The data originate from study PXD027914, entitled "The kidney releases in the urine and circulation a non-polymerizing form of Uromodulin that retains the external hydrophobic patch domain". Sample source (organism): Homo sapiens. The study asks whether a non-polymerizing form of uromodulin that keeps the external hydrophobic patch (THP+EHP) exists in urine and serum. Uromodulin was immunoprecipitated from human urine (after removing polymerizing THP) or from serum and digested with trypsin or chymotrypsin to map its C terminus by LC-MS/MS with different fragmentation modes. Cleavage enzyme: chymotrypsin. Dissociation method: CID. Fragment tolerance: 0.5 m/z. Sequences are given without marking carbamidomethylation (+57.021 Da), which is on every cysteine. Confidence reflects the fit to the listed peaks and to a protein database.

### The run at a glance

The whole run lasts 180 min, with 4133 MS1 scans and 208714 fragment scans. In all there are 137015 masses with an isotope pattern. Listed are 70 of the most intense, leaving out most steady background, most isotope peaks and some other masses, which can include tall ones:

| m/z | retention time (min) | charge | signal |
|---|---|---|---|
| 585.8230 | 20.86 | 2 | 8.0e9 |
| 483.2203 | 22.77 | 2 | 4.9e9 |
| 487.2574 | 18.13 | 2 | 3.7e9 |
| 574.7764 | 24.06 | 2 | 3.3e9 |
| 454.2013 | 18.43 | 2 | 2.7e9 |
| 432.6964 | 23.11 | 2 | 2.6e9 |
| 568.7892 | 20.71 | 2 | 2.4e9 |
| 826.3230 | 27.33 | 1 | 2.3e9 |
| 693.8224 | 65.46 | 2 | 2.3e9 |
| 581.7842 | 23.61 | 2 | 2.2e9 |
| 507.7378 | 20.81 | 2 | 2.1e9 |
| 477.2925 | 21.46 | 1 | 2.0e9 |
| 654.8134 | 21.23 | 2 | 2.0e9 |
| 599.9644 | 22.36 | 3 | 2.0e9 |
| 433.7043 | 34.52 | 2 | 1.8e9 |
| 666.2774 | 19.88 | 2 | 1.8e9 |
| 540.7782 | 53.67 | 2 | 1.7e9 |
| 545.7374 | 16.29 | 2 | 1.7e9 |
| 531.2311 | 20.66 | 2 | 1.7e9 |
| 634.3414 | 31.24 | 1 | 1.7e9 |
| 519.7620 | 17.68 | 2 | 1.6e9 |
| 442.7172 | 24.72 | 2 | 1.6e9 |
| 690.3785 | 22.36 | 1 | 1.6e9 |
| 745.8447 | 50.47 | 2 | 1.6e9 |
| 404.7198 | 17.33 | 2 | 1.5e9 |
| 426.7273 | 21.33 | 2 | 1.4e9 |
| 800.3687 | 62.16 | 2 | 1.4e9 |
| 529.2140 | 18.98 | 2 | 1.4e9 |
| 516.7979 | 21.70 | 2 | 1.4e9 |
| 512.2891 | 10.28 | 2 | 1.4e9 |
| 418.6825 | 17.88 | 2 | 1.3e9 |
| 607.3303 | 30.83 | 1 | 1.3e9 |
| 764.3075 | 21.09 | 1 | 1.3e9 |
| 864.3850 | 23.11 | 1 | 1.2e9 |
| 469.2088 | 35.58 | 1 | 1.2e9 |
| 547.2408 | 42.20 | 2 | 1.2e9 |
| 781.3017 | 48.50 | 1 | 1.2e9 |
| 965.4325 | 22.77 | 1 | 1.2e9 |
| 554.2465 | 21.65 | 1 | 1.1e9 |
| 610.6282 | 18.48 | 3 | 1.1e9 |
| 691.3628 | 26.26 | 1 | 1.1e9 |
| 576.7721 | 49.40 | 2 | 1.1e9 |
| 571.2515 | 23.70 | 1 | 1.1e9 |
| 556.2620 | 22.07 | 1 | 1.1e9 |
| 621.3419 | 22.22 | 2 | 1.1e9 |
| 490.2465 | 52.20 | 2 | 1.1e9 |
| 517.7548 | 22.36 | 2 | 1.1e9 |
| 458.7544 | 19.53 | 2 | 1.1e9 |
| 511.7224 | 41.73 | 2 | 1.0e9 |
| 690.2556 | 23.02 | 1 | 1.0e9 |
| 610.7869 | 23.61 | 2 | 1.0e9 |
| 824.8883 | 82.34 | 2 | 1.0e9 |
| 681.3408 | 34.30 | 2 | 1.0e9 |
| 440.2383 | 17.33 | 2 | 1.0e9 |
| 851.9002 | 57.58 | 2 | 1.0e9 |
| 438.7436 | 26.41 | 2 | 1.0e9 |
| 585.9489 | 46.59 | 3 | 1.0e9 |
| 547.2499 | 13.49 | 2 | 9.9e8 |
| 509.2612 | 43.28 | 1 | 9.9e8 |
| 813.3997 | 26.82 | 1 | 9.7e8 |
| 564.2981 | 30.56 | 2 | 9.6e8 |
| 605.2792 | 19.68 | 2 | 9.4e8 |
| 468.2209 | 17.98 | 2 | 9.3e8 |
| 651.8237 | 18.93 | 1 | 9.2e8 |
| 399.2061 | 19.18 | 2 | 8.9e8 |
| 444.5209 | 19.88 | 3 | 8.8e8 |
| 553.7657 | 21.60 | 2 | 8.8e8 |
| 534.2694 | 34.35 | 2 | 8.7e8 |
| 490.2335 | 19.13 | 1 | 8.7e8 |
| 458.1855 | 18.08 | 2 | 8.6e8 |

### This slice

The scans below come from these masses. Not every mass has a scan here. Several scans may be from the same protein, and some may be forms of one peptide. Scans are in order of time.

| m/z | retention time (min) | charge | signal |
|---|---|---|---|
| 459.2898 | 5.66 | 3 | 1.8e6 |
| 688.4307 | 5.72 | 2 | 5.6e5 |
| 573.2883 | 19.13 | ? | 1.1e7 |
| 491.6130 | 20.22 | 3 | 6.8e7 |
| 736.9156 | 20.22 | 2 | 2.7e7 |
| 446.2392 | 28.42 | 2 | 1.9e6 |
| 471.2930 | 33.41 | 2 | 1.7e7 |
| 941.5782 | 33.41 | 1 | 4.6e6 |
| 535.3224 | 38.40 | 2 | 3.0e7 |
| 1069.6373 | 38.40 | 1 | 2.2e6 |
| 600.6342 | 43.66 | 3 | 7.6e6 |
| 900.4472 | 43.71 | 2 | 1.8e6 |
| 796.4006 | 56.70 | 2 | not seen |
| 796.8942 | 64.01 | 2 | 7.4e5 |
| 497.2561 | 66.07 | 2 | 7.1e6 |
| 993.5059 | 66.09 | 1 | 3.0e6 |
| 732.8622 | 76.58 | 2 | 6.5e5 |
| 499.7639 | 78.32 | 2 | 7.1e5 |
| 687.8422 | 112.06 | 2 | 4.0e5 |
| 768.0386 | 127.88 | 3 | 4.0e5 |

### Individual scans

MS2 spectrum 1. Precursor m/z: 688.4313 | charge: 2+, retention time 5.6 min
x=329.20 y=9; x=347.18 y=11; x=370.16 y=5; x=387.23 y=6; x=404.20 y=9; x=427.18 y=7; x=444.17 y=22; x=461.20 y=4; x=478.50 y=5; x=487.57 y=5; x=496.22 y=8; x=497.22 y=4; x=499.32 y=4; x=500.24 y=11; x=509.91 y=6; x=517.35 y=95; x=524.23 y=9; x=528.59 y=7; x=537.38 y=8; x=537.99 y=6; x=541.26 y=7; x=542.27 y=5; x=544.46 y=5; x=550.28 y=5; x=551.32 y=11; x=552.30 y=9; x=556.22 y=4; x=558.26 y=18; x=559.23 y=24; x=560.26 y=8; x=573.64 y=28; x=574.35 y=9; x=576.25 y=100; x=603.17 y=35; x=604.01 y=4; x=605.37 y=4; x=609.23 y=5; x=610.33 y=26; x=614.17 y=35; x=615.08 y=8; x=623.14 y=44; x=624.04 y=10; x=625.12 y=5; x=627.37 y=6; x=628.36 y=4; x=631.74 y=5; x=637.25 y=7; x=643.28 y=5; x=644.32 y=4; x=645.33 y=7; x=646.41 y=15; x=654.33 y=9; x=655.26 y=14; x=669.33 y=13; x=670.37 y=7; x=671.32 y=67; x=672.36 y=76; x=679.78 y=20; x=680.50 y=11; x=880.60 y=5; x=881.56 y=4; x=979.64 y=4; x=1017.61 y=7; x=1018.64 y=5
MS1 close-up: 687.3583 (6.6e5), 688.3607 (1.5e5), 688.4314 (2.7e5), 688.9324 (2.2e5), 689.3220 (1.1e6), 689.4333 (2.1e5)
Putative peptide: GNPKVKAHGKKVL
How sure: very high
Source protein: Hemoglobin subunit beta (HBB, P68871) (or a close relative)
Ions assigned: b5 at 496.22; y5 at 544.46; b11 2+ at 573.64; y11 2+ at 603.17; b12 2+ at 623.14; y8 at 880.60; y9 at 979.64; b10 at 1017.61; b10 isotope at 1018.64

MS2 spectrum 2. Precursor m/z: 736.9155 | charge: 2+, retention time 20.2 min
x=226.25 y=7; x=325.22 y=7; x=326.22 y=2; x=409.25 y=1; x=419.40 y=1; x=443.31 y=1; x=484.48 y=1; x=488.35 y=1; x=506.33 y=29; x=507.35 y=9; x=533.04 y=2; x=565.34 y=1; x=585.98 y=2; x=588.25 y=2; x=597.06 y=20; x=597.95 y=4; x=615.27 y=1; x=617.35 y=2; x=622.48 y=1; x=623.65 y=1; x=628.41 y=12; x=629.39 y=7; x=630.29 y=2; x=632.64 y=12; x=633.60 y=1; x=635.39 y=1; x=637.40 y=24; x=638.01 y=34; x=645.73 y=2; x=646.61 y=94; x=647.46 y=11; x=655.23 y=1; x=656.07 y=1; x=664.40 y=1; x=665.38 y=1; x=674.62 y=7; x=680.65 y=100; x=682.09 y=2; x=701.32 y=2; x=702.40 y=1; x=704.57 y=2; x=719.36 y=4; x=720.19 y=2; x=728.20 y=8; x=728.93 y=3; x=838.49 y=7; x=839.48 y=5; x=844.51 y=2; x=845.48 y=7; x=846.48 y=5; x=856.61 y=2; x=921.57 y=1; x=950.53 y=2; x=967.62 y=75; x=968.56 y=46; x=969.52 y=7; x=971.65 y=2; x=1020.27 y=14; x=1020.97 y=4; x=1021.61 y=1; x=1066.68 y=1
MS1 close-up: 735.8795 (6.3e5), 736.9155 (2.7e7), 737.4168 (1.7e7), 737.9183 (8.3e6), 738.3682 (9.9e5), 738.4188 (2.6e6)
Putative peptide: SKARGQPLEPKVY
How sure: very high
Ions assigned: y4 at 506.33; y4 isotope at 507.35; b11 2+ at 597.06; y5-H2O at 617.35; b6 at 628.41; b12-H2O 2+ at 637.40; b12 2+ at 646.61; precursor-H2O 2+ at 728.20; b8 at 838.49; b8 isotope at 839.48; y7 at 845.48; b9 at 967.62; b9 isotope at 968.56

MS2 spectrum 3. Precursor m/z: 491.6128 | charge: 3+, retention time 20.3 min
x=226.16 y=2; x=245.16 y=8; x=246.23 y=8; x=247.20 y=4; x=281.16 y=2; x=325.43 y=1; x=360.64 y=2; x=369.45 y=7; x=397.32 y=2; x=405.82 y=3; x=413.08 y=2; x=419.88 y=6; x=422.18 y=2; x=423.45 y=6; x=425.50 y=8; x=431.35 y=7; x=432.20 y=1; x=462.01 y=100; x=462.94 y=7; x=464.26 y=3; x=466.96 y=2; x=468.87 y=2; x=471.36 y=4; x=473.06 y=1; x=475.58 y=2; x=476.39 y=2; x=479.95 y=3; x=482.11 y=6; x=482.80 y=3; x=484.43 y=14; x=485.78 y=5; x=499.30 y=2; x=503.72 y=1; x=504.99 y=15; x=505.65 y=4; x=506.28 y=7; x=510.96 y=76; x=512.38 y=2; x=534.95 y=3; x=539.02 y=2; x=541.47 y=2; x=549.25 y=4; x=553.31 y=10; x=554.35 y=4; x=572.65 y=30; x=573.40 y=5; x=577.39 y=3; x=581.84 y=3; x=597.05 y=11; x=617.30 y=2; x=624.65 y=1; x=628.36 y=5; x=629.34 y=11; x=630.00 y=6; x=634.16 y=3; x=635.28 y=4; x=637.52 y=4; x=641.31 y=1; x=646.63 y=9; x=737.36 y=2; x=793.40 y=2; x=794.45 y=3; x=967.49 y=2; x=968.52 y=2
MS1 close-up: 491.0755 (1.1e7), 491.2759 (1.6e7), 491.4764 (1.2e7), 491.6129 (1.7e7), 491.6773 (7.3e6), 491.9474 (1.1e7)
The same neutral mass as scan 2, in a different charge state and at about the same time. The peaks in common include that scan's b6, b9, b11 2+, b12 2+ and y4.
Putative peptide: SKARGQPLEPKVY
How sure: very high
Ions assigned: y2 at 281.16; y7 2+ at 423.45; b9 2+ at 484.43; y4 at 506.28; b11 2+ at 597.05; b6 at 628.36; y11 2+ at 629.34; y5 at 635.28; b12 2+ at 646.63; b9 at 967.49; b9 isotope at 968.52

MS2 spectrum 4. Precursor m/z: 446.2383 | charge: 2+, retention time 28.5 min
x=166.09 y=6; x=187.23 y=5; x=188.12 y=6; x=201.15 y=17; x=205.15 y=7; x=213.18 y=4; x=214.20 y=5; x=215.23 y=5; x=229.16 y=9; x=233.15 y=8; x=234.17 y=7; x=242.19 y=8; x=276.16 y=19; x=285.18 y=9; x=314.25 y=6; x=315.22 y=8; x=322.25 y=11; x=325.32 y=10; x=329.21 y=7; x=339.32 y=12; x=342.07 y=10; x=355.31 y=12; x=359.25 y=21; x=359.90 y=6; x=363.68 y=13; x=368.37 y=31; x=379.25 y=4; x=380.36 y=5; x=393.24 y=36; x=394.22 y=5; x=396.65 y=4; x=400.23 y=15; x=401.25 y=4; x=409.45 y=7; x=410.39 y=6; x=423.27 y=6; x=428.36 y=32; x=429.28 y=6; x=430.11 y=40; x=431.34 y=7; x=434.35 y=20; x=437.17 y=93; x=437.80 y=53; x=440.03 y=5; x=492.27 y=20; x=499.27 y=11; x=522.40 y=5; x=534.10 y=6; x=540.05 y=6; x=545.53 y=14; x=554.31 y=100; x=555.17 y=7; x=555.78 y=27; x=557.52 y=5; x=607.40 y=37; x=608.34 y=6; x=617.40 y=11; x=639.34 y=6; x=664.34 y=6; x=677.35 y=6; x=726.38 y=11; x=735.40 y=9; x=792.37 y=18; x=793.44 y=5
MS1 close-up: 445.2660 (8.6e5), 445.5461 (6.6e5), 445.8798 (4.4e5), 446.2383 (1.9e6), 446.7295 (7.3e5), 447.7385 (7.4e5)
Putative peptide: VGQDVARF
How sure: very high
Source protein: Lipoprotein lipase (LPL, P06858)
Ions assigned: y1 at 166.09; b3 at 285.18; y2 at 322.25; b7 2+ at 363.68; y6 2+ at 368.37; y3 at 393.24; y3 isotope at 394.22; b4 at 400.23; b4 isotope at 401.25; precursor-H2O 2+ at 437.17; y4 at 492.27; b5 at 499.27; y5 at 607.40; y5 isotope at 608.34; b7 at 726.38; y6 at 735.40; y7 at 792.37; y7 isotope at 793.44

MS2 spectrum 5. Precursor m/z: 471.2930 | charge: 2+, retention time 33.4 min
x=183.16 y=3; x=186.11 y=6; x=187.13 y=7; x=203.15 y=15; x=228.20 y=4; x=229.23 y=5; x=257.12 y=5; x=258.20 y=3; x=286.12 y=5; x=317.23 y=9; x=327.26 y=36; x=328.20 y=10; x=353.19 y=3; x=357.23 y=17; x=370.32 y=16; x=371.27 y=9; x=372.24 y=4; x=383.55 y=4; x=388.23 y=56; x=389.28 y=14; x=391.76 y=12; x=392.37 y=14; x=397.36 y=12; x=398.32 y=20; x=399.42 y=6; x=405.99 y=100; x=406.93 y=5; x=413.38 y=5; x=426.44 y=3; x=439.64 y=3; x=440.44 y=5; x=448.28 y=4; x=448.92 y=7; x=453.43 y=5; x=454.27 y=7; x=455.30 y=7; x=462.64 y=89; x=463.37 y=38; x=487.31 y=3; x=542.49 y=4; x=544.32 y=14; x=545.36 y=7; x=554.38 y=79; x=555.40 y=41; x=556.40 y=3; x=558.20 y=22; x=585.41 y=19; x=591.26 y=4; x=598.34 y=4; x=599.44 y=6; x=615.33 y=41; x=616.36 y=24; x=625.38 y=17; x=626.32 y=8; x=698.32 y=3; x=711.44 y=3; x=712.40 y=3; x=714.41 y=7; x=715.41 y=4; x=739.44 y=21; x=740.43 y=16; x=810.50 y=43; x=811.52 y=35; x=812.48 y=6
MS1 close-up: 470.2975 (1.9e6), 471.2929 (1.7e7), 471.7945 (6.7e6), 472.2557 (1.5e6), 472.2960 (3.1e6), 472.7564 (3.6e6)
Putative peptide: KVVAGVANAL
How sure: very high
Source protein: Hemoglobin subunit beta (HBB, P68871) (or a close relative)
Ions assigned: y2 at 203.15; b2 at 228.20; y3 at 317.23; b3 at 327.26; a4 or y4-H2O at 370.32; y4 at 388.23; y4 isotope at 389.28; b4 at 398.32; b4 isotope at 399.42; b9 2+ at 405.99; b5 at 455.30; precursor-H2O 2+ at 462.64; y5 at 487.31; y6 at 544.32; y6 isotope at 545.36; b6 at 554.38; y7-NH3 at 598.34; y7 at 615.33; b7 at 625.38; b7 isotope at 626.32; a8 at 711.44; y8 at 714.41; y8 isotope at 715.41; b8 at 739.44; b9 at 810.50

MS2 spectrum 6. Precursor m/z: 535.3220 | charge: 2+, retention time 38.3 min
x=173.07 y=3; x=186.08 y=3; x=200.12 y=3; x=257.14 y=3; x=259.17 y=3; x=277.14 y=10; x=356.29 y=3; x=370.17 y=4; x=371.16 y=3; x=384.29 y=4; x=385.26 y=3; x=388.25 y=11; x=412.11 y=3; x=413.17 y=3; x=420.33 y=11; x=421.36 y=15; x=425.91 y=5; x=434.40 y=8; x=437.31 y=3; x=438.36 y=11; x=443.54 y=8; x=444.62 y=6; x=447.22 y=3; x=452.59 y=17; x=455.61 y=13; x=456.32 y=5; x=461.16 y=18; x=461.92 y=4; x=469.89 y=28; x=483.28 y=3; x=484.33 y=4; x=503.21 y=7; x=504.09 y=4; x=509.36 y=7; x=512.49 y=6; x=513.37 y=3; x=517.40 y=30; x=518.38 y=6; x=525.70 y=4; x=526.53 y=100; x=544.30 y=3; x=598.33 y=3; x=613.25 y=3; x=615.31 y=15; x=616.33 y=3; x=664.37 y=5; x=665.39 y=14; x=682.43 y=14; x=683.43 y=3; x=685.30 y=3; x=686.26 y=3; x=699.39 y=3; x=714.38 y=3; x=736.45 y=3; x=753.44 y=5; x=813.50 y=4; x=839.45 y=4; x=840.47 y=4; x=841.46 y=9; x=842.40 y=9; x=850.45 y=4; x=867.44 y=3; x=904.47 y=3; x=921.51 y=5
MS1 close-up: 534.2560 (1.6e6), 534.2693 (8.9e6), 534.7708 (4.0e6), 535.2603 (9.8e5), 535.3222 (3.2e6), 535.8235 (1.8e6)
Against scan 5, the neutral mass is about 128.06 Da heavier. Recurring here: scan 5's y4, y6, y7 and y8. Moved by the same mass, divided by the ion's charge: that scan's b2 to 356.29 (b3 here), b6 to 682.43 (b7 here), b7 to 753.44 (b8 here), b8 to 867.44 (b9 here), b9 2+ to 469.89 (b10 2+ here).
Putative peptide: QKVVAGVANAL
How sure: very high
Source protein: Hemoglobin subunit beta (HBB, P68871) (or a close relative)
Ions assigned: b2 at 257.14; b3 at 356.29; y4 at 388.25; b4-H2O at 437.31; b4-NH3 at 438.36; b10 2+ at 469.89; b5-NH3 at 509.36; precursor-H2O 2+ at 526.53; y6 at 544.30; y7-NH3 at 598.33; y7 at 615.31; y7 isotope at 616.33; b7-H2O at 664.37; b7-NH3 at 665.39; b7 at 682.43; b7 isotope at 683.43; y8 at 714.38; b8-NH3 at 736.45; b8 at 753.44; y9 at 813.50; b9-NH3 at 850.45; b9 at 867.44; b10-NH3 at 921.51

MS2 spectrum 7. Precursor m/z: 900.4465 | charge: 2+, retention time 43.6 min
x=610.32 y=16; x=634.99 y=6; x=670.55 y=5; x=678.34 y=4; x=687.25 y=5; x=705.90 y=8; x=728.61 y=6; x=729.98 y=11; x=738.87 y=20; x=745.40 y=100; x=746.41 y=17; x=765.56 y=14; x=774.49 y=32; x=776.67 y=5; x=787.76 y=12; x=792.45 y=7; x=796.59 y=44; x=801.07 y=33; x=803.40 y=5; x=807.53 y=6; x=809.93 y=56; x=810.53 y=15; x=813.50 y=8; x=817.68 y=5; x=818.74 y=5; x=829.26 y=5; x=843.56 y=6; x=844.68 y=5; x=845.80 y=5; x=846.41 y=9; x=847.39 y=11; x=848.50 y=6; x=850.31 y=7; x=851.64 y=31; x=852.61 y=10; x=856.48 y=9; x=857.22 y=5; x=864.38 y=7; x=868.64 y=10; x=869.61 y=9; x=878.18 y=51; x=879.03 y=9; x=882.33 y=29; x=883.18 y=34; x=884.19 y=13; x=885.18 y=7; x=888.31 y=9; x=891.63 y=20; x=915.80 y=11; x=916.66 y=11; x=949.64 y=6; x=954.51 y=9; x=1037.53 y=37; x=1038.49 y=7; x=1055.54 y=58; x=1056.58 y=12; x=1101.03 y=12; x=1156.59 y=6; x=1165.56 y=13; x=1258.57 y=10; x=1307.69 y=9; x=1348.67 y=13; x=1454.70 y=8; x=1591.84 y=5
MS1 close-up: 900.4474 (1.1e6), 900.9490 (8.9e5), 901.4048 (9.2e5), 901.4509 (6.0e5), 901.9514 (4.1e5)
Putative peptide: AHHFGKEFTPPVQAAY
How sure: very high
Source protein: Hemoglobin subunit beta (HBB, P68871) (or a close relative)
Ions assigned: b6 at 678.34; b13 2+ at 738.87; y7 at 745.40; y7 isotope at 746.41; b14 2+ at 774.49; y14 2+ at 796.59; b7 at 807.53; b15 2+ at 809.93; y8 at 846.41; precursor-H2O 2+ at 891.63; b8 at 954.51; b9-H2O at 1037.53; b9 at 1055.54; b9 isotope at 1056.58; y12 at 1307.69; b12 at 1348.67; y13 at 1454.70; y14 at 1591.84

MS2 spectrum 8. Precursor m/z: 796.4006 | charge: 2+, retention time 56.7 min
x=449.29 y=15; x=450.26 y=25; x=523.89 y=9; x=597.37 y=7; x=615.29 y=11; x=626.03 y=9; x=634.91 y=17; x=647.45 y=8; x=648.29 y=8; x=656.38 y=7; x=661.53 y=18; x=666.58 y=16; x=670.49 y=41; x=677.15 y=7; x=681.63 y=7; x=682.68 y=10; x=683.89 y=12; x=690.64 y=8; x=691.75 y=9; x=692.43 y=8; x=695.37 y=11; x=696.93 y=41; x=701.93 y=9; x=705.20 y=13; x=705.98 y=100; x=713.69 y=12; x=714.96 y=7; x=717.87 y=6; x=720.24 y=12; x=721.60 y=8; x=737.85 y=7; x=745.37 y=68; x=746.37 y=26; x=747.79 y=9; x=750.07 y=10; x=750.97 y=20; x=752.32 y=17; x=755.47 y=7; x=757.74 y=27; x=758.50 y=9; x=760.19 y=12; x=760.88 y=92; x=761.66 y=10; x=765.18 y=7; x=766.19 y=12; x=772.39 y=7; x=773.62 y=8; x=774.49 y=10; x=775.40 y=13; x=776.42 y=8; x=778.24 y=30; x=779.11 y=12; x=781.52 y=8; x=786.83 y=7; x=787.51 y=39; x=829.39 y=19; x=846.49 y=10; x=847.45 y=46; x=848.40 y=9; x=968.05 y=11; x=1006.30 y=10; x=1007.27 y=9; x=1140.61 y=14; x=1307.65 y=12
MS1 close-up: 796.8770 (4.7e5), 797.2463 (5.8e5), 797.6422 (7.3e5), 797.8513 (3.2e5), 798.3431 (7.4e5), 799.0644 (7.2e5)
Relative to scan 7, this peptide measures about 208.09 Da lighter. The peaks in common include that scan's y7, y8 and y12. Moved by the same mass, divided by the ion's charge: that scan's b9 to 847.45 (b7 here), b12 to 1140.61 (b10 here), b14 2+ to 670.49 (b12 2+ here), b15 2+ to 705.98 (b13 2+ here).
Putative peptide: HFGKEFTPPVQAAY
How sure: very high
Source protein: Hemoglobin subunit beta (HBB, P68871) (or a close relative)
Ions assigned: y11 2+ or b11-H2O 2+ at 626.03; b12 2+ at 670.49; b13 2+ at 705.98; y7 at 745.37; precursor-H2O 2+ at 787.51; b7-H2O or y8-NH3 at 829.39; y8 at 846.49; b7 at 847.45; b7 isotope at 848.40; b10 at 1140.61; y12 at 1307.65

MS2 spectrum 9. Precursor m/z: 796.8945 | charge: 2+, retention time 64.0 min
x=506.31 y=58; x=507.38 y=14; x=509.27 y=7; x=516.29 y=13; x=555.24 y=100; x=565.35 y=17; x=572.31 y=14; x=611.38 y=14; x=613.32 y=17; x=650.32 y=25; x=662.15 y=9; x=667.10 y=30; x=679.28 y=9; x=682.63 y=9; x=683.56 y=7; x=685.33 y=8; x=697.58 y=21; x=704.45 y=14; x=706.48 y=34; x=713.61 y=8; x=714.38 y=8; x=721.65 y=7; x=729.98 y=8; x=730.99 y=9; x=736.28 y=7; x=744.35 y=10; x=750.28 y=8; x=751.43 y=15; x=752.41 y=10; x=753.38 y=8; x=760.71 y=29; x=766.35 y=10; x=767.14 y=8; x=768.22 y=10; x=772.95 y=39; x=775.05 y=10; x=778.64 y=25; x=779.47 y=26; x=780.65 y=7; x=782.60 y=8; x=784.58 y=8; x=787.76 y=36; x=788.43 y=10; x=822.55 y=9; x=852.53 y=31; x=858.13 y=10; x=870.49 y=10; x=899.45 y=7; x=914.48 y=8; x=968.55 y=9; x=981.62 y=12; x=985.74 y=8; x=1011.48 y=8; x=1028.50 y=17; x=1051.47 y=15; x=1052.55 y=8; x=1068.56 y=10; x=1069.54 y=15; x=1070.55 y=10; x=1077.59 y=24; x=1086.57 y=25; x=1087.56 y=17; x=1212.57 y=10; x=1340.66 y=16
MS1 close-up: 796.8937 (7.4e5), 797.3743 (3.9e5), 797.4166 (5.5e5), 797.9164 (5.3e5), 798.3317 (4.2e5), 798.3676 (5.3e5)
Putative peptide: IDSLLNEENPSKAY
How sure: very high
Source protein: Lipoprotein lipase (LPL, P06858)
Ions assigned: y5 at 565.35; y6 at 679.28; b13 2+ at 706.48; precursor-H2O 2+ at 787.76; b8 at 914.48; b9-NH3 at 1011.48; b9 at 1028.50; y9 at 1051.47; y9 isotope at 1052.55; b11 at 1212.57; b12 at 1340.66

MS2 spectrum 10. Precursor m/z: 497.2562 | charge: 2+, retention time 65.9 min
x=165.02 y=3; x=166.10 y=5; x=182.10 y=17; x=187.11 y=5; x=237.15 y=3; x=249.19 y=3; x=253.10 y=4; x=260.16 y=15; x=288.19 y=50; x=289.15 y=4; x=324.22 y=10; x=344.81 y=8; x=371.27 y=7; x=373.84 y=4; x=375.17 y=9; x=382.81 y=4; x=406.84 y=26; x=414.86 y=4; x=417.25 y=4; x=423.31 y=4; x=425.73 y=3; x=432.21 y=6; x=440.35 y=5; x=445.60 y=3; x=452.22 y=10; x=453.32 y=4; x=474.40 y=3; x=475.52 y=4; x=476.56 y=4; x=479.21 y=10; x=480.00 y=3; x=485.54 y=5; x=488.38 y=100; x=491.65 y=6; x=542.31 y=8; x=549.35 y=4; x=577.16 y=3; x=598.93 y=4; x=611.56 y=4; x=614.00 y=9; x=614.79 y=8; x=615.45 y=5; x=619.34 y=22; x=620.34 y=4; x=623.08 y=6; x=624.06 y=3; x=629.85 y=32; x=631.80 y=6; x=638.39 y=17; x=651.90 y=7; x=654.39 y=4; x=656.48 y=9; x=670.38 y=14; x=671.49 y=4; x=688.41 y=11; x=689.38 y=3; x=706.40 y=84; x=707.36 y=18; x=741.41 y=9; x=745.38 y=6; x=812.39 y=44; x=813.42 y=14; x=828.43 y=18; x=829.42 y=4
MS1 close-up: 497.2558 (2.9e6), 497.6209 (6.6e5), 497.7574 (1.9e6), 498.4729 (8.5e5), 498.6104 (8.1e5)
Compared with scan 8, this peptide measures about 598.29 Da lighter. The peaks in common include scan 8's y7. Shifted by that mass: scan 8's b7 to 249.19 (b2 here), b10 to 542.31 (b5 here).
Putative peptide: FTPPVQAAY
How sure: very high
Source protein: Hemoglobin subunit beta (HBB, P68871) (or a close relative)
Ions assigned: y1 at 182.10; b2 at 249.19; y2 at 253.10; y3 at 324.22; y4 at 452.22; y4 isotope at 453.32; precursor-H2O 2+ at 488.38; b5 at 542.31; b6 at 670.38; b6 isotope at 671.49; b7 at 741.41; y7 at 745.38; b8 at 812.39; b8 isotope at 813.42; y8-H2O at 828.43

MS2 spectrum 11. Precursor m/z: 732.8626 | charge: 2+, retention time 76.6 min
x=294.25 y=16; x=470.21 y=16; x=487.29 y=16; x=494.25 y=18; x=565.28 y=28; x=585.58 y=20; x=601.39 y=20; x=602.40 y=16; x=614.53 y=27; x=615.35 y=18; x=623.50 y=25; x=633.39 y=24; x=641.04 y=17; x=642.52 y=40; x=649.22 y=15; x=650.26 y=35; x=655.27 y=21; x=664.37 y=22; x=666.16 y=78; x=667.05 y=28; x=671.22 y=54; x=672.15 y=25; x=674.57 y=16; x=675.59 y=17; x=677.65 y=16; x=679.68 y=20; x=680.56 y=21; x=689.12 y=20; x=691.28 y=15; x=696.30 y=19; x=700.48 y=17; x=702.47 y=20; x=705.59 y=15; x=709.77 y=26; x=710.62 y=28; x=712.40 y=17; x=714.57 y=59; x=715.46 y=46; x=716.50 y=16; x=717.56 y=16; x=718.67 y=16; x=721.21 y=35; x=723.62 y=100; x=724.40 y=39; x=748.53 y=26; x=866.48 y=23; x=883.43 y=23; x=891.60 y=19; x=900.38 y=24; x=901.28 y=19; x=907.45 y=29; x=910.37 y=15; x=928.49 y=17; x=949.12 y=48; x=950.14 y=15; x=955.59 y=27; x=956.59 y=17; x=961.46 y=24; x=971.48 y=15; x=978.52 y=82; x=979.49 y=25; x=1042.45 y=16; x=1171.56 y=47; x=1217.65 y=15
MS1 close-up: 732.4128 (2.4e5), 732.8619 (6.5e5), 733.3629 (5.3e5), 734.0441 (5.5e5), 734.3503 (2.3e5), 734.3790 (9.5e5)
Putative peptide: MGANIANEVAAEKF
How sure: very high
Source protein: Glycerol-3-phosphate dehydrogenase 1-like protein (GPD1L, Q8N335)
Ions assigned: y2 at 294.25; b5-NH3 at 470.21; b5 at 487.29; y4 at 494.25; y5 at 565.28; b13 2+ at 650.26; b7-NH3 at 655.27; y6 at 664.37; precursor-H2O 2+ at 723.62; b9-NH3 at 883.43; b9 at 900.38; y8 at 907.45; y9-NH3 at 961.46; b10 at 971.48; y9 at 978.52; y9 isotope at 979.49; b11 at 1042.45; b12 at 1171.56

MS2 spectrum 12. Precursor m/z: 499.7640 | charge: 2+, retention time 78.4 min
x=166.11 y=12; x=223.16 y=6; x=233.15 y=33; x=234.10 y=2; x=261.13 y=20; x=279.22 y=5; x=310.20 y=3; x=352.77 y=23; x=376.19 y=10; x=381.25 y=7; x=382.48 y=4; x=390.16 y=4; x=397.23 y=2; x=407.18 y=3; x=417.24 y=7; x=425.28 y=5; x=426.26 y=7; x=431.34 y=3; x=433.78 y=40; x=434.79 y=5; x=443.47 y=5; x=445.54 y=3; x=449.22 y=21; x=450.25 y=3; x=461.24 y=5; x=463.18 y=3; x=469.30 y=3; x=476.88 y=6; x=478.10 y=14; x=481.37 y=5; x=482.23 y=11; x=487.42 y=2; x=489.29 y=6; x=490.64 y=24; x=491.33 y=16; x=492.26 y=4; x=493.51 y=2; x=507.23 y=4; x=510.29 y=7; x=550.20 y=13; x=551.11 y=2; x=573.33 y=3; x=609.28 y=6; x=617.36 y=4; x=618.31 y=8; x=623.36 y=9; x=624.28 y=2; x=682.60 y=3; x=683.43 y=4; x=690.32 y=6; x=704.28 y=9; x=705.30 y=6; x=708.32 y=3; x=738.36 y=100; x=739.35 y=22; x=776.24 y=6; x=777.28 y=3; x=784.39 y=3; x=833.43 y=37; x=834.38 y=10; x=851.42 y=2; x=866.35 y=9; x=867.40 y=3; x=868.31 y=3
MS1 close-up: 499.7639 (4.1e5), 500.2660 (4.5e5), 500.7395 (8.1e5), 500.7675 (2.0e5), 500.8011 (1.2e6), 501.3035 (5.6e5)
Putative peptide: FIDIESKF
How sure: moderate
Not ruled out: FLDIDTKF (very low)
Source protein: Lipoprotein lipase (LPL, P06858), if the peptide is right
Ions assigned for the leading candidate: y1 at 166.11; a2 at 233.15; b2 at 261.13; b3 at 376.19; y3 at 381.25; y7 2+ at 426.26; a4 at 461.24; b4 at 489.29; precursor-H2O 2+ at 490.64; y4 at 510.29; b5 at 618.31; y5 at 623.36; y5 isotope at 624.28; y6 at 738.36; y6 isotope at 739.35; b7 at 833.43; b7 isotope at 834.38; y7 at 851.42

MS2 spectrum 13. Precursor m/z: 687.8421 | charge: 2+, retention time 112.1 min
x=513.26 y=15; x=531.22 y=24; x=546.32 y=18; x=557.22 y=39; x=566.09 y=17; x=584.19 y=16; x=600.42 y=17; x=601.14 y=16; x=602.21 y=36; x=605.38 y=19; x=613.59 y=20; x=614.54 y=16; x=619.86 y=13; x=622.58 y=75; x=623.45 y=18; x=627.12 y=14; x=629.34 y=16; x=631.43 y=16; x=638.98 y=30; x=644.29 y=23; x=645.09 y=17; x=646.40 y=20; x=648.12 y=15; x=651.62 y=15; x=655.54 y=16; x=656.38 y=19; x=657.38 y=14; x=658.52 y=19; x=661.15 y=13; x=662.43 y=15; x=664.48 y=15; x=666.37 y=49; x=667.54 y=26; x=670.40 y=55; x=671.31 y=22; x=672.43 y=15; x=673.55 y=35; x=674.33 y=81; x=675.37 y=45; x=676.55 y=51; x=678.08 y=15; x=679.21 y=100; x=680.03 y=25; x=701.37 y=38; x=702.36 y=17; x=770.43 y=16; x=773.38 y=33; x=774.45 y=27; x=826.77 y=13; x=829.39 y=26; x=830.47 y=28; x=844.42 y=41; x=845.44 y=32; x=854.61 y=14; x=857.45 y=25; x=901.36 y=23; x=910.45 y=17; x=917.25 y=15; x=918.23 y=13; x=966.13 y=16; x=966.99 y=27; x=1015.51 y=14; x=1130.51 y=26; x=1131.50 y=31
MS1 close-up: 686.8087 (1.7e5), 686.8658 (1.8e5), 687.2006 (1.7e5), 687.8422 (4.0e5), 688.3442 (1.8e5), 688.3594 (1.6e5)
Putative peptide: SNLSEAVQDADLL
How sure: very high
Source protein: Glycerol-3-phosphate dehydrogenase 1-like protein (GPD1L, Q8N335)
Ions assigned: b5-H2O at 513.26; b5 at 531.22; y5 at 546.32; b6 at 602.21; y6 at 674.33; y6 isotope at 675.37; precursor-H2O 2+ at 679.21; b7 at 701.37; b7 isotope at 702.36; y7 at 773.38; b8 at 829.39; y8 at 844.42; b10 at 1015.51; b11 at 1130.51

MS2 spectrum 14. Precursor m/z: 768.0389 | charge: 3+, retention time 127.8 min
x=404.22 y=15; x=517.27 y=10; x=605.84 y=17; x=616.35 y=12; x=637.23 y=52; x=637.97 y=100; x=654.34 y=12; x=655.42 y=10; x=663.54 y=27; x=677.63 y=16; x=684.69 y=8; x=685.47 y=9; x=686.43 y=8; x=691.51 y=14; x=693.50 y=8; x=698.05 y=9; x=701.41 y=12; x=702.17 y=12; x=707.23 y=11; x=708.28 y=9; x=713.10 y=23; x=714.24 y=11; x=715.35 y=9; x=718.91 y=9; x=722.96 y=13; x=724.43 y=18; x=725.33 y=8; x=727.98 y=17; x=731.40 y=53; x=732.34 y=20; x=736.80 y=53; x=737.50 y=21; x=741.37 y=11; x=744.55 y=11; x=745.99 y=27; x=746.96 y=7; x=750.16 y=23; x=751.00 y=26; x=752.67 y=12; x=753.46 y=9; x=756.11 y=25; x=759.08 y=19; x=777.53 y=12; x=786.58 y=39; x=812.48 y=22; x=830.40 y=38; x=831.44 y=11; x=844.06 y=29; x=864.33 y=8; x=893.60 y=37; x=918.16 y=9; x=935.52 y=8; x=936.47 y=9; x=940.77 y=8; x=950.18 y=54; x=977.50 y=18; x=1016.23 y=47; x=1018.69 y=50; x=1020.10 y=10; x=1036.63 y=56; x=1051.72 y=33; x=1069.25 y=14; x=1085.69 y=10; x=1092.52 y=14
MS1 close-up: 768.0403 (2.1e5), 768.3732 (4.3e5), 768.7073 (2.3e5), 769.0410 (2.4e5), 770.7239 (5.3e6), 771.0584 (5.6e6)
Putative peptide: AEAPSRLSPDDADFVDVLHTF
How sure: very high
Source protein: Lipoprotein lipase (LPL, P06858)
Ions assigned: y3 at 404.22; y4 at 517.27; b12 2+ at 605.84; y5 at 616.35; b13 2+ at 663.54; y6 at 731.40; y6 isotope at 732.34; b14 2+ at 736.80; y13 2+ at 745.99; b15 2+ at 786.58; b8 at 812.48; y7 at 830.40; y7 isotope at 831.44; b16 2+ at 844.06; b17 2+ at 893.60; b18 2+ at 950.18; y8 at 977.50; y18 2+ at 1016.23; b19 2+ at 1018.69; y19 2+ at 1051.72; b20 2+ at 1069.25; y9 at 1092.52

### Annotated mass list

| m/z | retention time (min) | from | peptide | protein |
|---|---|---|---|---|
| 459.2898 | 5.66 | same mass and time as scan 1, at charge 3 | GNPKVKAHGKKVL | HBB (or a close relative) |
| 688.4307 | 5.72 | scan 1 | GNPKVKAHGKKVL | HBB (or a close relative) |
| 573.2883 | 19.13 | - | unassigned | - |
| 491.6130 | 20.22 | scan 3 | SKARGQPLEPKVY | - |
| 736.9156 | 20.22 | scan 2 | SKARGQPLEPKVY | - |
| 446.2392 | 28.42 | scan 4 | VGQDVARF | LPL |
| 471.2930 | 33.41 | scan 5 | KVVAGVANAL | HBB (or a close relative) |
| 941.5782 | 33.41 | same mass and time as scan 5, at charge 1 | KVVAGVANAL | HBB (or a close relative) |
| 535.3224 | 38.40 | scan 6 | QKVVAGVANAL | HBB (or a close relative) |
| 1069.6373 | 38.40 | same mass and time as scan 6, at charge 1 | QKVVAGVANAL | HBB (or a close relative) |
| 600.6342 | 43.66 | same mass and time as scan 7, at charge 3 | AHHFGKEFTPPVQAAY | HBB (or a close relative) |
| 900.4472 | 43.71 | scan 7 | AHHFGKEFTPPVQAAY | HBB (or a close relative) |
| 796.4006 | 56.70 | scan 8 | HFGKEFTPPVQAAY | HBB (or a close relative) |
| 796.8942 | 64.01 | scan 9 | IDSLLNEENPSKAY | LPL |
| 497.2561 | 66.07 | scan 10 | FTPPVQAAY | HBB (or a close relative) |
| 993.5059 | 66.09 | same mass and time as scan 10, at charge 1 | FTPPVQAAY | HBB (or a close relative) |
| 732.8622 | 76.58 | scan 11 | MGANIANEVAAEKF | GPD1L |
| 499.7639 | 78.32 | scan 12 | FIDIESKF (uncertain) | LPL, if the peptide is right |
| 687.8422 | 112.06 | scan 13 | SNLSEAVQDADLL | GPD1L |
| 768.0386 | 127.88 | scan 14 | AEAPSRLSPDDADFVDVLHTF | LPL |

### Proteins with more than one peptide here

- Scans 1, 5, 6, 7, 8 and 10: 6 peptides of Hemoglobin subunit beta (HBB, P68871). These scans cover residues 57-69 and 116-142 of its 147 residues. 3 of the peptides could also come from a close relative.
- Scans 4, 9 and 14: 3 peptides of Lipoprotein lipase (LPL, P06858). These scans cover residues 131-138, 192-212 and 276-289 of its 475 residues. Scan 12 may belong here too.
- Scans 11 and 13: 2 peptides of Glycerol-3-phosphate dehydrogenase 1-like protein (GPD1L, Q8N335). These scans cover residues 79-91 and 150-163 of its 351 residues.